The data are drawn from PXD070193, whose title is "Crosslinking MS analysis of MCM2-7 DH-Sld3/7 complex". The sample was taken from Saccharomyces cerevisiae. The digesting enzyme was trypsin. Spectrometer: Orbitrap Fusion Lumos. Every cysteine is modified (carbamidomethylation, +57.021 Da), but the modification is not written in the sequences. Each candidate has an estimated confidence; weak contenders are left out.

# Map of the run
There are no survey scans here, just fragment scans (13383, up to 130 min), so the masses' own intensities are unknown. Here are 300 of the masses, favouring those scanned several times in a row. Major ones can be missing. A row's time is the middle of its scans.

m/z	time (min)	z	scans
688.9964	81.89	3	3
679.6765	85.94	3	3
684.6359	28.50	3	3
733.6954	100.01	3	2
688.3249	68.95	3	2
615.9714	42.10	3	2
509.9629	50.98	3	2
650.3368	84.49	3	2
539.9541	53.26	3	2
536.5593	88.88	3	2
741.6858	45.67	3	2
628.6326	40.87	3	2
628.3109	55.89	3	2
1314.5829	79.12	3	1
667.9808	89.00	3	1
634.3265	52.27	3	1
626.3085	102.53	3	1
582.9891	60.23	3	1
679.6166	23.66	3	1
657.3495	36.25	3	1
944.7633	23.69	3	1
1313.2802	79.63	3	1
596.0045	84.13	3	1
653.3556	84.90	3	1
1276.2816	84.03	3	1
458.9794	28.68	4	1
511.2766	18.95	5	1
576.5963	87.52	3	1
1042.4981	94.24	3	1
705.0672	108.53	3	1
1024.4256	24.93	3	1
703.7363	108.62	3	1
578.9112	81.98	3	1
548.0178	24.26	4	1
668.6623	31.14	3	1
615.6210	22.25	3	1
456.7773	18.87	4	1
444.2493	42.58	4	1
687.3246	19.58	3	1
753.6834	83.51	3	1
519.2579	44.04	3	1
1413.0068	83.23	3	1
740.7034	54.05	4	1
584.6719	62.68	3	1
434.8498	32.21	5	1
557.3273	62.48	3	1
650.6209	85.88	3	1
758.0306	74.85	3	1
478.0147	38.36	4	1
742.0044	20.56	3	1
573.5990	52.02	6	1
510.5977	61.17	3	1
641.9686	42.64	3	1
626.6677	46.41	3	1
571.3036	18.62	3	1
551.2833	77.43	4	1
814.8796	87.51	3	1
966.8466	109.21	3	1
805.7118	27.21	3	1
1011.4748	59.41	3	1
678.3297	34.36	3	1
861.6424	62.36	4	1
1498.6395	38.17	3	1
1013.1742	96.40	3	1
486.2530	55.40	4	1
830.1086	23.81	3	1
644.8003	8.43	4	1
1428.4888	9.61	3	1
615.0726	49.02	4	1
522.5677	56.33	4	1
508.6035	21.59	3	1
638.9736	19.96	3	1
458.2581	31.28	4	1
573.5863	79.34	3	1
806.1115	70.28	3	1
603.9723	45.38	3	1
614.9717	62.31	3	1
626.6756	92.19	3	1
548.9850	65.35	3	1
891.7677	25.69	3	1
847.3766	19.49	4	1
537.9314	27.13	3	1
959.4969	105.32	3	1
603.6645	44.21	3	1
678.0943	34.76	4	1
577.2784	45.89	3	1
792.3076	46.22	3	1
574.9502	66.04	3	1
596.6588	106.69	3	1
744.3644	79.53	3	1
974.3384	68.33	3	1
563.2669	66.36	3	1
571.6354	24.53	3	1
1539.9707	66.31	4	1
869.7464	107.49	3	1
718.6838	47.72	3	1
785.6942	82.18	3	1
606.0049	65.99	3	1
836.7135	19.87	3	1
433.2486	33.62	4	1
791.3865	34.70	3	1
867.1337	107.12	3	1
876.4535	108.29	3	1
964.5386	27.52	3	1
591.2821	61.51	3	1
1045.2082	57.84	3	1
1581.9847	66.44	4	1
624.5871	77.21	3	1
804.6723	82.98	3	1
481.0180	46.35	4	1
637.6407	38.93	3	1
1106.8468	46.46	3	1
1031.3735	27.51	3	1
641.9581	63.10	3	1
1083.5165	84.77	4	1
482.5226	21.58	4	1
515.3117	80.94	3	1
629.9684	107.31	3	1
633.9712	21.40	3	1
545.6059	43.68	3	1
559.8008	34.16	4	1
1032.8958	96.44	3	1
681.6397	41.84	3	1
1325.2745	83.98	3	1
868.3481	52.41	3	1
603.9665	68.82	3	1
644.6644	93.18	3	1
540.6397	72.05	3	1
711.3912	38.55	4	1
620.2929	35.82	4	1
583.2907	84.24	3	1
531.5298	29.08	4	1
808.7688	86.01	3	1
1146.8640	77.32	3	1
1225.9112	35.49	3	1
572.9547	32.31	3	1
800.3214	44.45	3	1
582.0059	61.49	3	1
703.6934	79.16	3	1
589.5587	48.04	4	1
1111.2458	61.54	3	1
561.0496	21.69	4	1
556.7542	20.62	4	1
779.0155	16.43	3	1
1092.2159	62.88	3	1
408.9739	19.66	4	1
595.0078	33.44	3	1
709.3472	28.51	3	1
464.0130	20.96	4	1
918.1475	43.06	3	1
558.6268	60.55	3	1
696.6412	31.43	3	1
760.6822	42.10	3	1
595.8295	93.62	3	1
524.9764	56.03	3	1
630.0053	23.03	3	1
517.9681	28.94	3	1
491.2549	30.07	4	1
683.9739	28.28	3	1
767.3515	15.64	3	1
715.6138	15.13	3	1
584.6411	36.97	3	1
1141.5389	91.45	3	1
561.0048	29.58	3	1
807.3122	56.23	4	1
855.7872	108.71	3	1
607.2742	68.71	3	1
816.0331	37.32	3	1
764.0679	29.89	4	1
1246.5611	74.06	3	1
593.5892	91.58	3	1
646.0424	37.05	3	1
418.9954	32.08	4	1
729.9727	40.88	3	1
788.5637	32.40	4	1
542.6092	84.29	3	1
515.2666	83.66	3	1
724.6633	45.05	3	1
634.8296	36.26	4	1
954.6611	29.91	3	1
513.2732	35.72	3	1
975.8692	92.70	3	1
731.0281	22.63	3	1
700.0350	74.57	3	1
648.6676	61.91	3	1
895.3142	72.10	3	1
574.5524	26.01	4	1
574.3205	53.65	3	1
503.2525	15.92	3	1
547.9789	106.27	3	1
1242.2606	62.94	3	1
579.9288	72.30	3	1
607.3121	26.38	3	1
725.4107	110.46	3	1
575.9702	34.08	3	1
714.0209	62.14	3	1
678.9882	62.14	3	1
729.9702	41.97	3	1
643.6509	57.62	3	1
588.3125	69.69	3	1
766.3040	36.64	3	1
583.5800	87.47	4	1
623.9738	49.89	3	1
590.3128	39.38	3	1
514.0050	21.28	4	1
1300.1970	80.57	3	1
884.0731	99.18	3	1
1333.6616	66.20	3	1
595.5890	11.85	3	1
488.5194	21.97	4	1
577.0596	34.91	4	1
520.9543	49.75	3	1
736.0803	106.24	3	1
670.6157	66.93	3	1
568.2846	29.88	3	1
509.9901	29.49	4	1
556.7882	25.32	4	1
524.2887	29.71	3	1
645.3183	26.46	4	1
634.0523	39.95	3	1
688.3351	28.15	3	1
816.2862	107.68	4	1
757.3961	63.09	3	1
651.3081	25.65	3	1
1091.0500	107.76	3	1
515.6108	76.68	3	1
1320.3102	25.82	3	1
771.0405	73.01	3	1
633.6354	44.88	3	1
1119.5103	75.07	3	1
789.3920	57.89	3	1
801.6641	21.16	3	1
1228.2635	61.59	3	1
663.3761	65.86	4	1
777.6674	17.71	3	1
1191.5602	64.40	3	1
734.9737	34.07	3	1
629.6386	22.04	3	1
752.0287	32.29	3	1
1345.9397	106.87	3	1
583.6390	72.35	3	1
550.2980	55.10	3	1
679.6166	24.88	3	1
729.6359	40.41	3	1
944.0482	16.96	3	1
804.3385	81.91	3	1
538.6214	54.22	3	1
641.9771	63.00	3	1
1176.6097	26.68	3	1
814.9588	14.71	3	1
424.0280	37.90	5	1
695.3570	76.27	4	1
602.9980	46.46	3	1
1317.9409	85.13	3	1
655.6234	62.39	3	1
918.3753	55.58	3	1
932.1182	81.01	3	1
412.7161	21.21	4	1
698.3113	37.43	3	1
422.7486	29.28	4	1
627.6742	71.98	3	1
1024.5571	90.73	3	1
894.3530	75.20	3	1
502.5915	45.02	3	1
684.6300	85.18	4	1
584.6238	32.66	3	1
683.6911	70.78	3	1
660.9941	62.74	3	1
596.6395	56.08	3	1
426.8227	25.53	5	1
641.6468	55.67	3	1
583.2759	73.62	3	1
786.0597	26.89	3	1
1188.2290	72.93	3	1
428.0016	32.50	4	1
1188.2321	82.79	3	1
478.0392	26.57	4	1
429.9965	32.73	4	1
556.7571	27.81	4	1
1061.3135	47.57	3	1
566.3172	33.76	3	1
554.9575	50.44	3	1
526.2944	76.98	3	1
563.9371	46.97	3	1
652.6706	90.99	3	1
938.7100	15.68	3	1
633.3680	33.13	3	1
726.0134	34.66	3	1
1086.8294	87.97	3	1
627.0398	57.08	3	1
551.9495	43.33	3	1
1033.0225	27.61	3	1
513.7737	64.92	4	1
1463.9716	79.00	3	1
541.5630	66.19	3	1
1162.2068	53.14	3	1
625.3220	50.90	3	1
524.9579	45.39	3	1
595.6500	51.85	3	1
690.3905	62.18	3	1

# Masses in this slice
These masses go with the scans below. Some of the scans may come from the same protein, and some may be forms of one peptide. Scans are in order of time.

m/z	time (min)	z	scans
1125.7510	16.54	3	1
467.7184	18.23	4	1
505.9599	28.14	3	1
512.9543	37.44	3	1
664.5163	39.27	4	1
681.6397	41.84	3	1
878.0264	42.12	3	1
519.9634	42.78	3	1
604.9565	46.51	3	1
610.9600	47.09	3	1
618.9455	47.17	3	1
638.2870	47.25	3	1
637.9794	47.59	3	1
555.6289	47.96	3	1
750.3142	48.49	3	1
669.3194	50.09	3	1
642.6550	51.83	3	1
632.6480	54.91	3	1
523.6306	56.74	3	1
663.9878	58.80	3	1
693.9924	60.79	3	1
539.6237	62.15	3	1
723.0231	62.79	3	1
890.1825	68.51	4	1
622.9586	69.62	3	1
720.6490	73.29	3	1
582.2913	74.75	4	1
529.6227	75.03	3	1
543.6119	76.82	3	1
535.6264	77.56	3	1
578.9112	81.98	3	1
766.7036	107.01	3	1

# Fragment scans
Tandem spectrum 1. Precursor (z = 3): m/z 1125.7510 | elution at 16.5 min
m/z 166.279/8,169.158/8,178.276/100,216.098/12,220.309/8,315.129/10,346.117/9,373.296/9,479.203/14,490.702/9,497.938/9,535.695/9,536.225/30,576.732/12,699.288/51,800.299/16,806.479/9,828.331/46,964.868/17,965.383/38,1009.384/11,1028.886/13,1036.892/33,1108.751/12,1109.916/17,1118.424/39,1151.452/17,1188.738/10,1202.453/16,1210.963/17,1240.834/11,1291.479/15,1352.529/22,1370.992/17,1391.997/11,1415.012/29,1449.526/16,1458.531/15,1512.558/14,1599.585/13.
Interpretation: TGSSQSSCCGQYGSGGSQSCSNGQ[Deamidated]HEYGSCGR - fair; or TGSSQSSCCGQYGSGGSQSCSN[Deamidated]GQHEYGSCGR - speculative
Fragment ions, taking the likeliest candidate: 479.203 y4+, 536.225 y5+, 699.288 y6+, 828.331 y7+, 965.383 y8+, 1151.452 y10+, 1352.529 y12+, 1512.558 y13+, 1599.585 y14+, 800.299 y14++, 964.868 y18++, 1036.892 y20++, 1118.424 y21++, 1210.963 y23++, 1370.992 y25++, 1109.916 y21-NH3++, 1202.453 y23-NH3++, 1449.526 y27-NH3++, 315.129 b4-H2O+, 216.098 internal-SQ, 346.117 internal-CGQ

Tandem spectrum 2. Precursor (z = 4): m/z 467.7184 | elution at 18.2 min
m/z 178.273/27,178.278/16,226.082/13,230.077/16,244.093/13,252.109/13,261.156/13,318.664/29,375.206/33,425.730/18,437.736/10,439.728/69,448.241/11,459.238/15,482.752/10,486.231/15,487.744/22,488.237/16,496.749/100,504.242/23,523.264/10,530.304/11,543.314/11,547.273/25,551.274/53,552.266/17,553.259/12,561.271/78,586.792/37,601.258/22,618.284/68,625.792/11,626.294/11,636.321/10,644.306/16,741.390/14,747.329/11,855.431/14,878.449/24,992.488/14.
Interpretation: HNLRDLENEENENNK - firm
Fragment ions: 261.156 y2+, 504.242 y4+, 618.284 y5+, 747.329 y6+, 252.109 b2+, 636.321 b5+, 318.664 b5++, 375.206 b6++, 878.449 b7+, 439.728 b7++, 992.488 b8+, 496.749 b8++, 561.271 b9++, 625.792 b10++, 486.231 y4-H2O+, 601.258 y5-NH3+, 487.744 b8-H2O++, 488.237 b8-NH3++, 552.266 b9-H2O++, 226.082 internal-EN-H2O, 244.093 internal-EN, 626.294 b10++ iso1

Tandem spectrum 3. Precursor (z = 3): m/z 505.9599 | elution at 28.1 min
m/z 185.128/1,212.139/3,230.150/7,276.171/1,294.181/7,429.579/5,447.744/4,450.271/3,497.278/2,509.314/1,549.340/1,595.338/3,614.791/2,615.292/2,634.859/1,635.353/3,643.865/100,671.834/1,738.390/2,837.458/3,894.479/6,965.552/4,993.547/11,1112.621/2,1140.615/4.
Interpretation: TKPGDRVNVVGVFK - good
Fragment ions: 294.181 y2+, 450.271 y4+, 549.340 y5+, 509.314 y9++, 595.338 y11++, 643.865 y12++, 429.579 y12+++, 230.150 b2+, 276.171 y2-H2O+, 634.859 y12-H2O++, 635.353 y12-NH3++, 212.139 b2-H2O+

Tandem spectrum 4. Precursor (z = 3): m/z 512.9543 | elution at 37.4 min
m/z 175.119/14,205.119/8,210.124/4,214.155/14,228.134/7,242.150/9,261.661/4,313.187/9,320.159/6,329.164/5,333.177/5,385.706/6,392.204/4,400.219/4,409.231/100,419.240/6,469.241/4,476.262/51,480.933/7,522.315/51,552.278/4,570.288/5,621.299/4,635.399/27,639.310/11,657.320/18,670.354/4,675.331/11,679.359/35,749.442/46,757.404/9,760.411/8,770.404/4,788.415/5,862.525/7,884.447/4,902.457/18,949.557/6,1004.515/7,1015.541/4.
Interpretation: [Acetyl]-KAASSTSLNILPHR - good
Fragment ions: 175.119 y1+, 409.231 y3+, 205.119 y3++, 522.315 y4+, 261.661 y4++, 635.399 y5+, 749.442 y6+, 862.525 y7+, 949.557 y8+, 242.150 b2+, 313.187 b3+, 400.219 b4+, 675.331 b7+, 788.415 b8+, 902.457 b9+, 1015.541 b10+, 392.204 y3-NH3+, 469.241 b5-H2O+, 570.288 b6-H2O+, 657.320 b7-H2O+, 329.164 b7-H2O++, 770.404 b8-H2O+, 385.706 b8-H2O++, 884.447 b9-H2O+, 214.155 a2+, 228.134 internal-LN

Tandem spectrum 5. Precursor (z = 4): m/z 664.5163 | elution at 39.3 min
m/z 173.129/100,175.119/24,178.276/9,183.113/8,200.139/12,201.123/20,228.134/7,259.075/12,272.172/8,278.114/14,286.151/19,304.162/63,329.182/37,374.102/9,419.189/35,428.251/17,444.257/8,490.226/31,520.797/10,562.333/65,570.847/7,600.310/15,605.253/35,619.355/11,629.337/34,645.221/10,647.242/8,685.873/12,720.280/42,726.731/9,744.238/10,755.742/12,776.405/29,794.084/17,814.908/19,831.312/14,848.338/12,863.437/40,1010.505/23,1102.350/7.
Interpretation: SIQVYNSNNAANYNDDQDDADER plus an aluminium ion in place of three protons (+23.958 Da), site not determined - good
Fragment ions: 175.119 y1+, 304.162 y2+, 419.189 y3+, 490.226 y4+, 605.253 y5+, 720.280 y6+, 848.338 y7+, 1102.350 y9+, 201.123 b2+, 329.182 b3+, 428.251 b4+, 286.151 y2-H2O+, 831.312 y7-NH3+, 183.113 b2-H2O+, 173.129 a2+, 200.139 internal-QV-CO, 228.134 internal-QV, 278.114 internal-YN

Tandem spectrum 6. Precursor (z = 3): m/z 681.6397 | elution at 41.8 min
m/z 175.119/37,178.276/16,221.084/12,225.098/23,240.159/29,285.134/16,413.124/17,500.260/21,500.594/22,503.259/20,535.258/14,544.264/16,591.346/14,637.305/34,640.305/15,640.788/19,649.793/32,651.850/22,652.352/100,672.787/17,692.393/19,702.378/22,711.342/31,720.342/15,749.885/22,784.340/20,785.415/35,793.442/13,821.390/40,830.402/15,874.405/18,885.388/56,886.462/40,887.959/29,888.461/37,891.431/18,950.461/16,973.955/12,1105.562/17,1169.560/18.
Interpretation: FHYRDYT[Phospho]DATTTLTTR at M+1 - fair; or FHYRDY[Phospho]TDATTTLTTR at M+1 - speculative
Fragment ions, taking the likeliest candidate: 175.119 y1+, 591.346 y5+, 692.393 y6+, 793.442 y7+, 285.134 b2+, 830.402 y14-H3PO4++

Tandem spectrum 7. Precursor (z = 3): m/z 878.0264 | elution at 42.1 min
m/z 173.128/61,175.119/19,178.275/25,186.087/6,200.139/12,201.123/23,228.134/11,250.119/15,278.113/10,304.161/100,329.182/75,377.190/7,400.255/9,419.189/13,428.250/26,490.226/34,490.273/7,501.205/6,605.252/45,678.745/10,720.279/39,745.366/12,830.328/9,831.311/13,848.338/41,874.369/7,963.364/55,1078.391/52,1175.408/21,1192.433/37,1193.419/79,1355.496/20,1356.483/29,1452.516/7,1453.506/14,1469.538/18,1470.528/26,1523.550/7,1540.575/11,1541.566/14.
Interpretation: SIQVYNSN[Deamidated]NAANYNDDQDDADER - speculative; or SIQVYN[Deamidated]SNNAANYNDDQDDADER - speculative; or SIQVYNSNNAANYN[Deamidated]DDQDDADER - speculative; or SIQVYNSNN[Deamidated]AANYNDDQDDADER - speculative
Fragment ions, taking the likeliest candidate: 175.119 y1+, 304.161 y2+, 419.189 y3+, 490.226 y4+, 605.252 y5+, 720.279 y6+, 848.338 y7+, 963.364 y8+, 1078.391 y9+, 1192.433 y10+, 1355.496 y11+, 1469.538 y12+, 1540.575 y13+, 201.123 b2+, 329.182 b3+, 428.250 b4+, 830.328 y7-H2O+, 831.311 y7-NH3+, 1175.408 y10-NH3+, 1452.516 y12-NH3+, 1523.550 y13-NH3+, 173.128 a2+, 400.255 a4+, 186.087 internal-NA, 200.139 internal-QV-CO, 228.134 internal-QV, 250.119 internal-YN-CO, 278.113 internal-YN, 1541.566 y13+ iso1

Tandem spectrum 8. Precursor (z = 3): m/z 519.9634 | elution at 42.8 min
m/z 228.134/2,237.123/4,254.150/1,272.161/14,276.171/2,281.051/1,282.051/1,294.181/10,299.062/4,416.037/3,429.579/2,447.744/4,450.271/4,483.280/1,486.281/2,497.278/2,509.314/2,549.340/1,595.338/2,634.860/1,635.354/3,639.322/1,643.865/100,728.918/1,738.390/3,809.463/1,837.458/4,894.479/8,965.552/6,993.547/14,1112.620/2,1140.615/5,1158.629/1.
Compared with scan 3, this peptide measures about 42.01 Da heavier. Recurring here: scan 3's y2+, y4+, y5+, y9++, y11++, y12++ and y12+++. Moved by the same mass: scan 3's b2+ to 272.161.
Interpretation: TK[Acetyl]PGDRVNVVGVFK - good
Fragment ions: 294.181 y2+, 450.271 y4+, 549.340 y5+, 509.314 y9++, 595.338 y11++, 643.865 y12++, 429.579 y12+++, 728.918 y13++, 486.281 y13+++, 272.161 b2+, 276.171 y2-H2O+, 634.860 y12-H2O++, 635.354 y12-NH3++, 254.150 b2-H2O+, 639.322 internal-PGDRVN

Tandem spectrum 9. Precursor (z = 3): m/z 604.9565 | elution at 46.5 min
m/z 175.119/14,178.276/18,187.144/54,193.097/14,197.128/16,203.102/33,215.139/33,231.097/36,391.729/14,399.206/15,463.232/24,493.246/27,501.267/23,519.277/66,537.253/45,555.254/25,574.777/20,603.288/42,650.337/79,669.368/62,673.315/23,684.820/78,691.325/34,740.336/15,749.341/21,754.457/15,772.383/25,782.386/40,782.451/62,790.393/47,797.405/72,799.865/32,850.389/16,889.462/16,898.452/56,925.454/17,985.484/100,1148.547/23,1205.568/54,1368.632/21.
Interpretation: LTTEYGYSTFID[Dehydrated]HQR - good
Fragment ions: 175.119 y1+, 537.253 y4+, 650.337 y5+, 797.405 y6+, 399.206 y6++, 898.452 y7+, 985.484 y8+, 493.246 y8++, 1148.547 y9+, 574.777 y9++, 1205.568 y10+, 603.288 y10++, 1368.632 y11+, 684.820 y11++, 749.341 y12++, 799.865 y13++, 850.389 y14++, 215.139 b2+, 740.336 y12-H2O++, 197.128 b2-H2O+, 187.144 a2+, 203.102 internal-TT, 231.097 internal-TE

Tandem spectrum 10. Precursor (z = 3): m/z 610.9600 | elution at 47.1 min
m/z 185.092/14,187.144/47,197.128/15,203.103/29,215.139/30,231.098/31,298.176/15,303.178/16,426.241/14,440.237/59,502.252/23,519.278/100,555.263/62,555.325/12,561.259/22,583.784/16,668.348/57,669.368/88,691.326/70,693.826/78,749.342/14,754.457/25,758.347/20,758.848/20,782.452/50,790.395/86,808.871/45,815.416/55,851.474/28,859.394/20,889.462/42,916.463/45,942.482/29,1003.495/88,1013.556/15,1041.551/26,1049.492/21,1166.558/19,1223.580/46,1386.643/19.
Compared with scan 9, the neutral mass is about 18.01 Da heavier. Recurring here: that scan's b2+. Shifted by that mass: that scan's y4+ to 555.263, y5+ to 668.348, y6+ to 815.416, y7+ to 916.463, y8+ to 1003.495.
Interpretation: LTTEYGYSTFIDHQR - firm
Fragment ions: 303.178 y2+, 440.237 y3+, 555.263 y4+, 668.348 y5+, 815.416 y6+, 916.463 y7+, 1003.495 y8+, 502.252 y8++, 1166.558 y9+, 583.784 y9++, 1223.580 y10+, 1386.643 y11+, 693.826 y11++, 758.347 y12++, 808.871 y13++, 859.394 y14++, 215.139 b2+, 749.342 y12-H2O++, 197.128 b2-H2O+, 298.176 b3-H2O+, 187.144 a2+, 185.092 internal-TT-H2O, 203.103 internal-TT, 231.098 internal-TE, 758.848 y12++ iso1
Apparently also in the isolation window: LRGDINICVVGDPSTSK (3+), giving 519.278 y5+, 555.325 b5+, 669.368 b6+, 691.326 y7+, 782.452 b7+, 790.395 y8+, 889.462 y9+, 942.482 b8+, 1041.551 b9+, 1049.492 y10+

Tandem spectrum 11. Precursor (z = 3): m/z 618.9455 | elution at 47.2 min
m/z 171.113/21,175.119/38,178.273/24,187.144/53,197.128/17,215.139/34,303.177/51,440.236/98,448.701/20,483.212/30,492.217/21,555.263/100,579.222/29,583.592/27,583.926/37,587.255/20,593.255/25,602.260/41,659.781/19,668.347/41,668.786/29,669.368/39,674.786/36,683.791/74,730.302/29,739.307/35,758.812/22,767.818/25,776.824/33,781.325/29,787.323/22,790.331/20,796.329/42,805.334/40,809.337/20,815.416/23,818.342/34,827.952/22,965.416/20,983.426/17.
Compared with scan 10, the neutral mass is about 23.96 Da heavier. The peaks in common include scan 10's b2+, y2+, y3+, y4+, y5+ and y6+.
Interpretation: LTTEYGYSTFIDHQR, carrying an aluminium ion in place of three protons (+23.958 Da) at an undetermined site - good
Fragment ions: 175.119 y1+, 303.177 y2+, 440.236 y3+, 555.263 y4+, 668.347 y5+, 815.416 y6+, 215.139 b2+, 776.824 b13++, 197.128 b2-H2O+, 767.818 b13-H2O++, 187.144 a2+

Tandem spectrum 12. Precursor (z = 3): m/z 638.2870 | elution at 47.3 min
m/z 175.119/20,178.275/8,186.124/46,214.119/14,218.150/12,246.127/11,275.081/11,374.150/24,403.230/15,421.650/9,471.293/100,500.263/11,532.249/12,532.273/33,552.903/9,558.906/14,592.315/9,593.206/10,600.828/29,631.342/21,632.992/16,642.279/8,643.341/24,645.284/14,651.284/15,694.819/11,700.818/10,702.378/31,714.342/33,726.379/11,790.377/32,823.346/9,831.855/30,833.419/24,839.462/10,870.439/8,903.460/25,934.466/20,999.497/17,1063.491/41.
Interpretation: unidentified

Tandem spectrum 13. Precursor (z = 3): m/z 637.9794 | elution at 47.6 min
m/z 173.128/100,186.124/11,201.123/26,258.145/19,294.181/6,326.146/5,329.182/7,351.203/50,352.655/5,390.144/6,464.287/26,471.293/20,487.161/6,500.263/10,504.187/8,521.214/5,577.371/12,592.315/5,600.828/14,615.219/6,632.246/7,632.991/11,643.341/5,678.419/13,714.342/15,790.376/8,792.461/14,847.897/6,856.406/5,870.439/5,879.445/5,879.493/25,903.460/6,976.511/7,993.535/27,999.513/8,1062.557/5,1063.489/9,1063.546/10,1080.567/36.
Interpretation: SLGAGGM[Oxidation]NQSNSNTLIGFK - firm
Fragment ions: 294.181 y2+, 351.203 y3+, 464.287 y4+, 577.371 y5+, 678.419 y6+, 792.461 y7+, 879.493 y8+, 993.535 y9+, 1080.567 y10+, 856.406 y17++, 201.123 b2+, 258.145 b3+, 329.182 b4+, 976.511 y9-NH3+, 1062.557 y10-H2O+, 1063.546 y10-NH3+, 847.897 y17-NH3++, 173.128 a2+, 390.144 internal-M[Oxidation]NQ

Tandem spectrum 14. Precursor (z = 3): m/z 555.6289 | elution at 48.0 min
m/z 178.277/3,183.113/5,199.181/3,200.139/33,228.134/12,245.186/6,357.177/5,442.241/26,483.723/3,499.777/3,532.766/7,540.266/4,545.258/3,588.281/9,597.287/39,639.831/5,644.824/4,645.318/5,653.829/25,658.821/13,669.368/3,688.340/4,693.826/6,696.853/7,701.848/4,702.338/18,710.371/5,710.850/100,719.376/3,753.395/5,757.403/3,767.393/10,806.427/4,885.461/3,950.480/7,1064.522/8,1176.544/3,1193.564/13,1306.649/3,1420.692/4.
Interpretation: NLENGSHLRGDINIL - good
Fragment ions: 245.186 y2+, 719.376 y13++, 228.134 b2+, 357.177 b3+, 1193.564 b11+, 597.287 b11++, 1306.649 b12+, 653.829 b12++, 1420.692 b13+, 710.850 b13++, 767.393 b14++, 710.371 y13-H2O++, 1176.544 b11-NH3+, 588.281 b11-H2O++, 644.824 b12-H2O++, 645.318 b12-NH3++, 701.848 b13-H2O++, 702.338 b13-NH3++, 200.139 a2+, 442.241 internal-LRGD

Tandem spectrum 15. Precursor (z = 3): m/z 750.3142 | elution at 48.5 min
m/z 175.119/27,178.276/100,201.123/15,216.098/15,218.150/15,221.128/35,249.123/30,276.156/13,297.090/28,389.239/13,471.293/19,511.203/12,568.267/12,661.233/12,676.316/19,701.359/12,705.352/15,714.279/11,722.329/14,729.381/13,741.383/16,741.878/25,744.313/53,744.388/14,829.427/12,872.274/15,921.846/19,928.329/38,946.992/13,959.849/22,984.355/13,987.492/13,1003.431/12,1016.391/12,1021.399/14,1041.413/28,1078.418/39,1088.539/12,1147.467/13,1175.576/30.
Interpretation: QDDADERDLLGDDDGDDLEK - good
Fragment ions: 276.156 y2+, 389.239 y3+, 676.316 y6+, 1021.399 y9+, 511.203 y9++, 1078.418 y10+, 1003.431 y18++, 928.329 b8-NH3+, 1041.413 b9-NH3+, 921.846 b17-H2O++, 216.098 a2+, 744.313 prec-H2O+++

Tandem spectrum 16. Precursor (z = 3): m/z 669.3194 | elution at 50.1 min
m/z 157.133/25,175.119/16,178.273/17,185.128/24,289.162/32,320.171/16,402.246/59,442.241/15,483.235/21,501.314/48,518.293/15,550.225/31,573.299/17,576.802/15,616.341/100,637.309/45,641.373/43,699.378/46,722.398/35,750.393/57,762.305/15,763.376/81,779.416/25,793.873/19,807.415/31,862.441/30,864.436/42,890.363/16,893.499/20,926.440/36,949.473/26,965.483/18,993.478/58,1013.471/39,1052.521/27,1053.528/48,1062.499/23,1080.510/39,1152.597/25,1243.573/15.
Interpretation: YRYPGIGGESYM[Oxidation]DVINR - firm
Fragment ions: 175.119 y1+, 289.162 y2+, 402.246 y3+, 501.314 y4+, 616.341 y5+, 763.376 y6+, 926.440 y7+, 1013.471 y8+, 320.171 b2+, 483.235 b3+, 637.309 b5+, 750.393 b6+, 807.415 b7+, 864.436 b8+, 993.478 b9+, 1080.510 b10+, 1243.573 b11+, 699.378 y6-CH4SO+, 862.441 y7-CH4SO+, 949.473 y8-CH4SO+, 1062.499 b10-H2O+, 722.398 a6+, 779.416 a7+, 965.483 a9+, 1052.521 a10+

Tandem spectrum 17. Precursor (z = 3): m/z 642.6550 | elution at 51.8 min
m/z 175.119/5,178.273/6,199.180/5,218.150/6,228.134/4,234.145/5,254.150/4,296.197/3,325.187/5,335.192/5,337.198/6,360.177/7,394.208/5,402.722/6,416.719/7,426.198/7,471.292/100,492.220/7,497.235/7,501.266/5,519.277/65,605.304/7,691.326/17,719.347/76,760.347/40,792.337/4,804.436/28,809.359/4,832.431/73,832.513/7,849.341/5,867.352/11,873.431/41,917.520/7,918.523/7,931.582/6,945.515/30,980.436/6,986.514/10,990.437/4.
Interpretation: IGGM[Oxidation]TRSIIEHKS[Phospho]FPR at M+1 - tentative
Fragment ions: 175.119 y1+, 426.198 y6++, 980.436 y7+, 228.134 b3+, 719.347 b7+, 360.177 b7++, 832.431 b8+, 416.719 b8++, 945.515 b9+, 804.436 a8+, 917.520 a9+, 492.220 internal-M[Oxidation]TRS, 918.523 a9+ iso1

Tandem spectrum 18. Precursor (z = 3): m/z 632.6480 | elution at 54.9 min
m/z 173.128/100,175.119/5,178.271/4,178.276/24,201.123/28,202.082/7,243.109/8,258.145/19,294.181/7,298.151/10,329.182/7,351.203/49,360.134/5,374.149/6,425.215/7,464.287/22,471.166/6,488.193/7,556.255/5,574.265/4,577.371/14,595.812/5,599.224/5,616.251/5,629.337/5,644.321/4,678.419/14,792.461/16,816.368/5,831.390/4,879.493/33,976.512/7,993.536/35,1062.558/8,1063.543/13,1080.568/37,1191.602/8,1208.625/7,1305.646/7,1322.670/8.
Compared with scan 13, the neutral mass is about 15.99 Da lighter. The peaks in common include that scan's y3+, y4+, y5+, y6+, y7+, y8+, y9+ and y10+.
Interpretation: SLGAGGMNQSNSNTLIGFK - firm
Fragment ions: 294.181 y2+, 351.203 y3+, 464.287 y4+, 577.371 y5+, 678.419 y6+, 792.461 y7+, 879.493 y8+, 993.536 y9+, 1080.568 y10+, 1208.625 y11+, 1322.670 y12+, 201.123 b2+, 258.145 b3+, 329.182 b4+, 574.265 b7+, 816.368 b9+, 976.512 y9-NH3+, 1062.558 y10-H2O+, 1063.543 y10-NH3+, 1191.602 y11-NH3+, 595.812 y11-H2O++, 1305.646 y12-NH3+, 425.215 b6-H2O+, 556.255 b7-H2O+, 173.128 a2+, 202.082 internal-SN, 243.109 internal-NQ, 360.134 internal-GGMN, 374.149 internal-MNQ

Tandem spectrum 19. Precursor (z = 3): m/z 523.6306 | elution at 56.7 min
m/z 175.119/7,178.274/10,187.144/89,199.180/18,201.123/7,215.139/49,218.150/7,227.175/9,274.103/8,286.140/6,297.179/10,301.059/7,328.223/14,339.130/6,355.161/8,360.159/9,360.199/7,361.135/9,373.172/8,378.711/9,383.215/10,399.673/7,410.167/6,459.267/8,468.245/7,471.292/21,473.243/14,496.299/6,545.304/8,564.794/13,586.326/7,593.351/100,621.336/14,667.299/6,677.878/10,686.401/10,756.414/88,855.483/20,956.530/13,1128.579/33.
Interpretation: TLILGN[Deamidated]TVYPLHAR - good
Fragment ions: 175.119 y1+, 383.215 y3+, 496.299 y4+, 593.351 y5+, 297.179 y5++, 756.414 y6+, 378.711 y6++, 855.483 y7+, 956.530 y8+, 1128.579 y10+, 564.794 y10++, 621.336 y11++, 677.878 y12++, 215.139 b2+, 328.223 b3+, 187.144 a2+, 199.180 internal-LI-CO, 201.123 internal-TV, 227.175 internal-LI, 274.103 internal-GN[Deamidated]T, 286.140 internal-LGN[Deamidated], 373.172 internal-GN[Deamidated]TV

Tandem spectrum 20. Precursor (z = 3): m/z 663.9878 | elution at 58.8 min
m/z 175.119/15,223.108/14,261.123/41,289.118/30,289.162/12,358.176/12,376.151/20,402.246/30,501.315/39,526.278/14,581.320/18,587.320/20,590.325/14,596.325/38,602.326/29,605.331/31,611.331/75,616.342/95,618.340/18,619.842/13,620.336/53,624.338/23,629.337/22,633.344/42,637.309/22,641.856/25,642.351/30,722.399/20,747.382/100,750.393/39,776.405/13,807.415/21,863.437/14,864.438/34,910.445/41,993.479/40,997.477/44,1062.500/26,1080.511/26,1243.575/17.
Compared with scan 16, the neutral mass is about 15.99 Da lighter. The peaks in common include scan 16's b9+, b10+, b11+, y1+, y2+, y3+, y4+ and y5+. Moved by the same mass: that scan's y6+ to 747.382, y7+ to 910.445, y8+ to 997.477.
Interpretation: YRYPGIGGESYMDVINR - firm
Fragment ions: 175.119 y1+, 289.162 y2+, 402.246 y3+, 501.315 y4+, 616.342 y5+, 747.382 y6+, 910.445 y7+, 997.477 y8+, 637.309 b5+, 750.393 b6+, 807.415 b7+, 864.438 b8+, 993.479 b9+, 1080.511 b10+, 1243.575 b11+, 1062.500 b10-H2O+, 722.399 a6+, 261.123 internal-YP

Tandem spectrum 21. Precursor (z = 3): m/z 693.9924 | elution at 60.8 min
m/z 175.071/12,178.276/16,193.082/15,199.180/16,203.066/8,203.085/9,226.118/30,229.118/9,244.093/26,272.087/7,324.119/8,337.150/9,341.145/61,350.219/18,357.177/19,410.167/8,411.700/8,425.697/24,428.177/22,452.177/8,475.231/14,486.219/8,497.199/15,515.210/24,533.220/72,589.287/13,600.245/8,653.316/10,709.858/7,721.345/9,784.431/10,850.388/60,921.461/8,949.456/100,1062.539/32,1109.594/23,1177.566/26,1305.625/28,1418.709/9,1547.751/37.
Interpretation: VIHPNCEVLDQLEPQDSS - firm
Fragment ions: 193.082 y2+, 533.220 y5+, 350.219 b3+, 721.345 b6+, 850.388 b7+, 425.697 b7++, 949.456 b8+, 475.231 b8++, 1062.539 b9+, 1177.566 b10+, 589.287 b10++, 1305.625 b11+, 653.316 b11++, 1418.709 b12+, 709.858 b12++, 1547.751 b13+, 175.071 y2-H2O+, 515.210 y5-H2O+, 921.461 a8+, 203.066 internal-DS, 226.118 internal-PQ, 229.118 internal-EV, 244.093 internal-DQ, 341.145 internal-PQD, 357.177 internal-LDQ, 428.177 internal-PQDS, 486.219 internal-DQLE, 600.245 internal-PNCEV

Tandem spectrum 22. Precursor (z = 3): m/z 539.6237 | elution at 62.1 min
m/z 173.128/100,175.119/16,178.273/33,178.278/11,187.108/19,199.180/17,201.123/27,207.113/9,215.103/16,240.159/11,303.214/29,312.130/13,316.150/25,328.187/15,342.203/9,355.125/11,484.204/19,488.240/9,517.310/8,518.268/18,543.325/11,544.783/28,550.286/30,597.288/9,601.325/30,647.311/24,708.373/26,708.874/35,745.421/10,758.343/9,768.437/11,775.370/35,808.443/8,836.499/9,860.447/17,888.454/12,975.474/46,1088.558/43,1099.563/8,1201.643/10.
Interpretation: LSFK[Acetyl]GSFGAHALSPR - tentative
Fragment ions: 175.119 y1+, 543.325 y5+, 808.443 y8+, 1099.563 y11+, 550.286 y11++, 708.874 y13++, 201.123 b2+, 173.128 a2+

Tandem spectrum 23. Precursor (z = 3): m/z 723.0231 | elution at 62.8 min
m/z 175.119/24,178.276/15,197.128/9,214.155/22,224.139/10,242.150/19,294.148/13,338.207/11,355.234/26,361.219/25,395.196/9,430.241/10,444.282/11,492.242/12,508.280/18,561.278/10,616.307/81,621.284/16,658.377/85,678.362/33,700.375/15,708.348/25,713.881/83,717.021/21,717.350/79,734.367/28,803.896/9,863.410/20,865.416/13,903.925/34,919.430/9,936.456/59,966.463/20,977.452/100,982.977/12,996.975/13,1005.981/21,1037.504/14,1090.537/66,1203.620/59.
Interpretation: RFQEFLDTFTSYRDSVR - firm
Fragment ions: 175.119 y1+, 361.219 y3+, 616.307 y10++, 803.896 y13++, 1005.981 y16++, 561.278 b4+, 708.348 b5+, 936.456 b7+, 1037.504 b8+, 903.925 b14++, 996.975 b16++, 865.416 y7-NH3+, 966.463 y8-NH3+, 919.430 b7-NH3+, 717.021 prec-H2O+++, 717.350 prec-NH3+++

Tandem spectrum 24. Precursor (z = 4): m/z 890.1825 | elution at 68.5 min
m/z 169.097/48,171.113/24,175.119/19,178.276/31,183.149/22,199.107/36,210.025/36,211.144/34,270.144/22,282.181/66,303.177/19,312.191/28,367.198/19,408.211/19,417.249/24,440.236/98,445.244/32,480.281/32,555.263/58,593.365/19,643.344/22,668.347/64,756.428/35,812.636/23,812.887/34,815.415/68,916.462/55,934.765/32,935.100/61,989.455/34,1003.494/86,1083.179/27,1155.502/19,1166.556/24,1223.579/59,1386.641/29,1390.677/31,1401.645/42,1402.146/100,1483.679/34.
Relative to scan 10, this peptide measures about 1726.84 Da heavier. Recurring here: that scan's y4+, y5+, y6+, y7+, y8+, y9+, y10+ and y11+.
Interpretation: IPTPAIYPTEDTEGNKLTTEYGYSTFIDHQR - firm
Fragment ions: 175.119 y1+, 303.177 y2+, 440.236 y3+, 555.263 y4+, 668.347 y5+, 815.415 y6+, 408.211 y6++, 916.462 y7+, 1003.494 y8+, 1166.556 y9+, 1223.579 y10+, 1386.641 y11+, 1401.645 y24++, 934.765 y24+++, 211.144 b2+, 312.191 b3+, 480.281 b5+, 593.365 b6+, 756.428 b7+, 183.149 a2+, 169.097 internal-PA, 171.113 internal-PT-CO, 199.107 internal-PT, 270.144 internal-TPA, 282.181 internal-PAI, 367.198 internal-PTPA, 445.244 internal-PAIY, 643.344 internal-PTPAIY, 935.100 y24+++ iso1, 1402.146 y24++ iso1

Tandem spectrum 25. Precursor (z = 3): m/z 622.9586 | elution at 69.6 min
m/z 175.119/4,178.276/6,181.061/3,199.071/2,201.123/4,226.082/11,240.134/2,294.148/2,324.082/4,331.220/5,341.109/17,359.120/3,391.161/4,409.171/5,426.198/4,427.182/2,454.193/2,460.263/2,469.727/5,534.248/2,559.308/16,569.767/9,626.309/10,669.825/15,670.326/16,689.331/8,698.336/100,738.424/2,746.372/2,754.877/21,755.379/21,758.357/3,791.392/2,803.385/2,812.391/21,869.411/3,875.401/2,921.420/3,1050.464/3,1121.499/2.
Interpretation: ENDLGSLAEYWEERR - firm
Fragment ions: 175.119 y1+, 331.220 y2+, 460.263 y3+, 469.727 y6++, 534.248 y7++, 569.767 y8++, 626.309 y9++, 669.825 y10++, 698.336 y11++, 754.877 y12++, 812.391 y13++, 869.411 y14++, 359.120 b3+, 758.357 y5-NH3+, 921.420 y6-NH3+, 1050.464 y7-NH3+, 1121.499 y8-NH3+, 689.331 y11-H2O++, 746.372 y12-NH3++, 803.385 y13-H2O++, 226.082 b2-H2O+, 341.109 b3-H2O+, 454.193 b4-H2O+, 201.123 internal-SL, 670.326 y10++ iso1, 755.379 y12++ iso1

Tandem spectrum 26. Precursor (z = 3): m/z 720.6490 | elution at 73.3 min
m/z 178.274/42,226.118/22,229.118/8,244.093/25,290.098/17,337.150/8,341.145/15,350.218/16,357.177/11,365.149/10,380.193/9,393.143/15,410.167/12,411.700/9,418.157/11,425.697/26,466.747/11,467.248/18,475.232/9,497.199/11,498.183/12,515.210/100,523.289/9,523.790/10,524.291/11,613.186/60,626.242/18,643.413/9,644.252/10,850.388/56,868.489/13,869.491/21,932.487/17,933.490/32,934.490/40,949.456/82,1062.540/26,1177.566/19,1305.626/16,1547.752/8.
Compared with scan 21, this peptide measures about 79.97 Da heavier. Recurring here: that scan's b7+, b7++, b8+, b8++, b9+, b10+, b11+ and b13+. Shifted by that mass: scan 21's y5+ to 613.186.
Interpretation: VIHPNCEVLDQLEPQDS[Phospho]S - fair; or VIHPNCEVLDQLEPQDSS[Phospho] - speculative
Fragment ions, taking the likeliest candidate: 613.186 y5+, 350.218 b3+, 850.388 b7+, 425.697 b7++, 949.456 b8+, 475.232 b8++, 1062.540 b9+, 1177.566 b10+, 1305.626 b11+, 1547.752 b13+, 290.098 y3-H3PO4+, 418.157 y4-H3PO4+, 515.210 y5-H3PO4+, 644.252 y6-H3PO4+, 226.118 internal-PQ, 229.118 internal-EV, 244.093 internal-DQ, 341.145 internal-PQD, 357.177 internal-LDQ

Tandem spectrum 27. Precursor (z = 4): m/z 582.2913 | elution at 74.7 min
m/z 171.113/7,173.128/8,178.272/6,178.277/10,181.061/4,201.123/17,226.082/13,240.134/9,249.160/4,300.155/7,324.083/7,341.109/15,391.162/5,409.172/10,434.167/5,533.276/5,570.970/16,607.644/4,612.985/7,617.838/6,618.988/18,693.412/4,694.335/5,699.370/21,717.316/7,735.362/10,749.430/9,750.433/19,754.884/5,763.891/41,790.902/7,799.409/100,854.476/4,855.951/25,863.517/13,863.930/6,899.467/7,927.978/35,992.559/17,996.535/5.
Compared with scan 25, the neutral mass is about 459.28 Da heavier. Moved by the same mass, divided by the ion's charge: scan 25's y6++ to 699.370 (y10++ here), y7++ to 763.891 (y11++ here), y8++ to 799.409 (y12++ here), y9++ to 855.951 (y13++ here), y10++ to 899.467 (y14++ here).
Interpretation: ENDLGSLAEYWEERRLAFK - good
Fragment ions: 617.838 y9++, 699.370 y10++, 763.891 y11++, 799.409 y12++, 533.276 y12+++, 855.951 y13++, 570.970 y13+++, 899.467 y14++, 927.978 y15++, 618.988 y15+++, 754.884 y11-H2O++, 790.902 y12-NH3++, 226.082 b2-H2O+, 341.109 b3-H2O+, 171.113 internal-LG, 173.128 internal-SL-CO, 201.123 internal-SL

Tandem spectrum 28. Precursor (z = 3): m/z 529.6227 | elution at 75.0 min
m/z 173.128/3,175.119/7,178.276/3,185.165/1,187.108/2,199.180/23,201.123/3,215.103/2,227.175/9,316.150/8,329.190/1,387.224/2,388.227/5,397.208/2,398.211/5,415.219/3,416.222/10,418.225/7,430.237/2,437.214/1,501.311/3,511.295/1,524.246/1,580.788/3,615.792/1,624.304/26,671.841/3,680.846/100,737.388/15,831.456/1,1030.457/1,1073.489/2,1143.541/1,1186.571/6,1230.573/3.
Interpretation: IIISLD[Dehydrated]DLREFDR - tentative; or IIISLDD[Dehydrated]LREFDR - tentative
Fragment ions, taking the likeliest candidate: 175.119 y1+, 437.214 y3+, 418.225 y6++, 524.246 y8++, 580.788 y9++, 624.304 y10++, 680.846 y11++, 737.388 y12++, 227.175 b2+, 1030.457 y8-NH3+, 1143.541 y9-NH3+, 1230.573 y10-NH3+, 615.792 y10-NH3++, 671.841 y11-H2O++, 199.180 a2+, 173.128 internal-IS-CO, 201.123 internal-IS

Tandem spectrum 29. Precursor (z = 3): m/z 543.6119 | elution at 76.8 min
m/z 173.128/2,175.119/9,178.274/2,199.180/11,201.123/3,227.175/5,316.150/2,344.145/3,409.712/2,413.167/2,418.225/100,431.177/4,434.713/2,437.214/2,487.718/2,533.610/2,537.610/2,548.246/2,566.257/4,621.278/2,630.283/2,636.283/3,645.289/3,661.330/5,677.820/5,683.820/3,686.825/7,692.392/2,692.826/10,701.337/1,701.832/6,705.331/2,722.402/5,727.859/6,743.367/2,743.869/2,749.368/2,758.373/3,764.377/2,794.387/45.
Interpretation: IIISLDDLREFDR plus an aluminium ion in place of three protons (+23.958 Da), site not determined - good
Fragment ions: 175.119 y1+, 437.214 y3+, 566.257 y4+, 418.225 y6++, 487.718 y7++, 645.289 y10++, 701.832 y11++, 758.373 y12++, 227.175 b2+, 794.387 b7+, 727.859 b12++, 548.246 y4-H2O+, 705.331 y5-NH3+, 409.712 y6-NH3++, 636.283 y10-H2O++, 692.826 y11-H2O++, 749.368 y12-H2O++, 199.180 a2+, 537.610 prec-H2O+++, 173.128 internal-IS-CO, 201.123 internal-IS, 316.150 internal-SLD

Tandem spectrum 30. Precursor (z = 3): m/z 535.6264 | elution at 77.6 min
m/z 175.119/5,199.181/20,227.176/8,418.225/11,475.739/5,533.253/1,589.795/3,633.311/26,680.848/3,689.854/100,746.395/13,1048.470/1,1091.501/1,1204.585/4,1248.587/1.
Against scan 29, the neutral mass is about 23.96 Da lighter. Recurring here: scan 29's b2+, y1+ and y6++. Moved by the same mass, divided by the ion's charge: scan 29's y7++ to 475.739, y10++ to 633.311, y11++ to 689.854, y12++ to 746.395.
Interpretation: IIISLDDLREFDR - firm
Fragment ions: 175.119 y1+, 418.225 y6++, 475.739 y7++, 533.253 y8++, 589.795 y9++, 633.311 y10++, 689.854 y11++, 746.395 y12++, 227.176 b2+, 1048.470 y8-NH3+, 1248.587 y10-NH3+, 680.848 y11-H2O++, 199.181 a2+

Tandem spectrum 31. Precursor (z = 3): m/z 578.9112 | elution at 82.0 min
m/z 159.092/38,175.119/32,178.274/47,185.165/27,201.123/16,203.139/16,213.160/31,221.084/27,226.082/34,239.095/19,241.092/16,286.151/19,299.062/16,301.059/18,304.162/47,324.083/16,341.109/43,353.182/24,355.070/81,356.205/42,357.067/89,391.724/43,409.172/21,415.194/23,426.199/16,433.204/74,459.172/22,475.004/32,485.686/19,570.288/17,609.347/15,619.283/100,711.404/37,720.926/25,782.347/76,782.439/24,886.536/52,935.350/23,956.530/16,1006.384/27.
Interpretation: ENDLGSLAEYWEER with an aluminium ion in place of three protons (+23.958 Da) (unlocalised) - good
Fragment ions: 175.119 y1+, 304.162 y2+, 433.204 y3+, 619.283 y4+, 782.347 y5+, 935.350 y6+, 1006.384 y7+, 286.151 y2-H2O+, 415.194 y3-H2O+, 459.172 y6-H2O++, 226.082 b2-H2O+, 341.109 b3-H2O+, 201.123 internal-SL, 159.092 imm. W

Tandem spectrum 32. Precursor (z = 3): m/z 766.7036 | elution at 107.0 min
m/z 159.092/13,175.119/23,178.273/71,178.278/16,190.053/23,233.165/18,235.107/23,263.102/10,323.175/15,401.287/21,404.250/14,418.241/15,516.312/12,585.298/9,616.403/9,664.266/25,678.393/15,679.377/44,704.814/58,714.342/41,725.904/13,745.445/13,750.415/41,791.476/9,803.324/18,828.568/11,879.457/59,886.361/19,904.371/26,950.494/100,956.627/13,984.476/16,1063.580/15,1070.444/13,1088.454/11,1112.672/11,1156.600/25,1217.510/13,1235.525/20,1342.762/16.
Interpretation: AN[Deamidated]CVDEITPSFIAEAYDLLR - good
Fragment ions: 175.119 y1+, 401.287 y3+, 516.312 y4+, 679.377 y5+, 750.415 y6+, 879.457 y7+, 950.494 y8+, 1063.580 y9+, 803.324 b7+, 904.371 b8+, 1088.454 b10+, 1235.525 b11+, 886.361 b8-H2O+, 1070.444 b10-H2O+, 1217.510 b11-H2O+, 235.107 internal-SF

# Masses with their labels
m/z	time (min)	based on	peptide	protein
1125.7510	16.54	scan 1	TGSSQSSCCGQYGSGGSQSCSNGQ[Deamidated]HEYGSCGR (site uncertain)	-
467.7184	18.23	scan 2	HNLRDLENEENENNK	MCM6
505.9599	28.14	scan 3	TKPGDRVNVVGVFK	MCM3
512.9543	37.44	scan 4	[Acetyl]-KAASSTSLNILPHR	MCM3
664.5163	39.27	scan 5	SIQVYNSNNAANYNDDQDDADER with an aluminium ion in place of three protons (+23.958 Da) (unlocalised)	MCM3
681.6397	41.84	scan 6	FHYRDYT[Phospho]DATTTLTTR at M+1 (site uncertain)	MCM3
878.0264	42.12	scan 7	SIQVYNSN[Deamidated]NAANYNDDQDDADER (only a guess)	MCM3, if the peptide is right
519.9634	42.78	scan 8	TK[Acetyl]PGDRVNVVGVFK	MCM3
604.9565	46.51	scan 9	LTTEYGYSTFID[Dehydrated]HQR	MCM3
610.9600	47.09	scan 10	LTTEYGYSTFIDHQR	MCM3
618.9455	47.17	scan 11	LTTEYGYSTFIDHQR with an aluminium ion in place of three protons (+23.958 Da) (unlocalised)	MCM3
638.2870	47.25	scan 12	no label	-
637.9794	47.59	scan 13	SLGAGGM[Oxidation]NQSNSNTLIGFK	MCM3
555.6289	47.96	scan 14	NLENGSHLRGDINIL	MCM3
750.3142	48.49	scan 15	QDDADERDLLGDDDGDDLEK	MCM3
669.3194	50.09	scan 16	YRYPGIGGESYM[Oxidation]DVINR	PFK26
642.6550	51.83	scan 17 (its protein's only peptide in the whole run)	IGGM[Oxidation]TRSIIEHKS[Phospho]FPR at M+1 (uncertain)	YGL185C, if the peptide is right (rests on one peptide)
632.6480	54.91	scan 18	SLGAGGMNQSNSNTLIGFK	MCM3
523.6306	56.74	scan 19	TLILGN[Deamidated]TVYPLHAR	MCM3
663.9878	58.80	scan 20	YRYPGIGGESYMDVINR	PFK26
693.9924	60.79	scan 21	VIHPNCEVLDQLEPQDSS	MCM6
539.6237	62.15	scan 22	LSFK[Acetyl]GSFGAHALSPR (only a guess)	MCM3, if the peptide is right
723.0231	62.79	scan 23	RFQEFLDTFTSYRDSVR	MCM3
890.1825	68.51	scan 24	IPTPAIYPTEDTEGNKLTTEYGYSTFIDHQR	MCM3
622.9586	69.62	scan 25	ENDLGSLAEYWEERR	MCM6
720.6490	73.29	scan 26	VIHPNCEVLDQLEPQDS[Phospho]S (site uncertain)	MCM6
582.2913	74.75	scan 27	ENDLGSLAEYWEERRLAFK	MCM6
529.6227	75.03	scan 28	IIISLD[Dehydrated]DLREFDR (site uncertain)	MCM3
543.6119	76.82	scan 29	IIISLDDLREFDR and an aluminium ion in place of three protons (+23.958 Da), position not fixed by the fragments	MCM3
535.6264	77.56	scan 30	IIISLDDLREFDR	MCM3
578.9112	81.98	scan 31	ENDLGSLAEYWEER, carrying an aluminium ion in place of three protons (+23.958 Da) at an undetermined site	MCM6
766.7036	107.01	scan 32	AN[Deamidated]CVDEITPSFIAEAYDLLR	MCM6

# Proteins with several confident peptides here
- Scans 2, 21, 25, 26, 27, 31 and 32: 6 peptides of DNA replication licensing factor MCM6 (MCM6, P53091). These scans cover residues 813-832, 945-963, 982-996 and 1000-1017 of its 1017 residues.
- Scans 3, 4, 5, 6, 8, 9, 10, 11, 13, 14, 15, 18, 19, 23, 24, 28, 29 and 30: 12 peptides of DNA replication licensing factor MCM3 (MCM3, P24279). These scans cover residues 27-79, 82-108, 209-255, 286-332 and 392-406 of its 971 residues. Scans 7 and 22 may belong here too.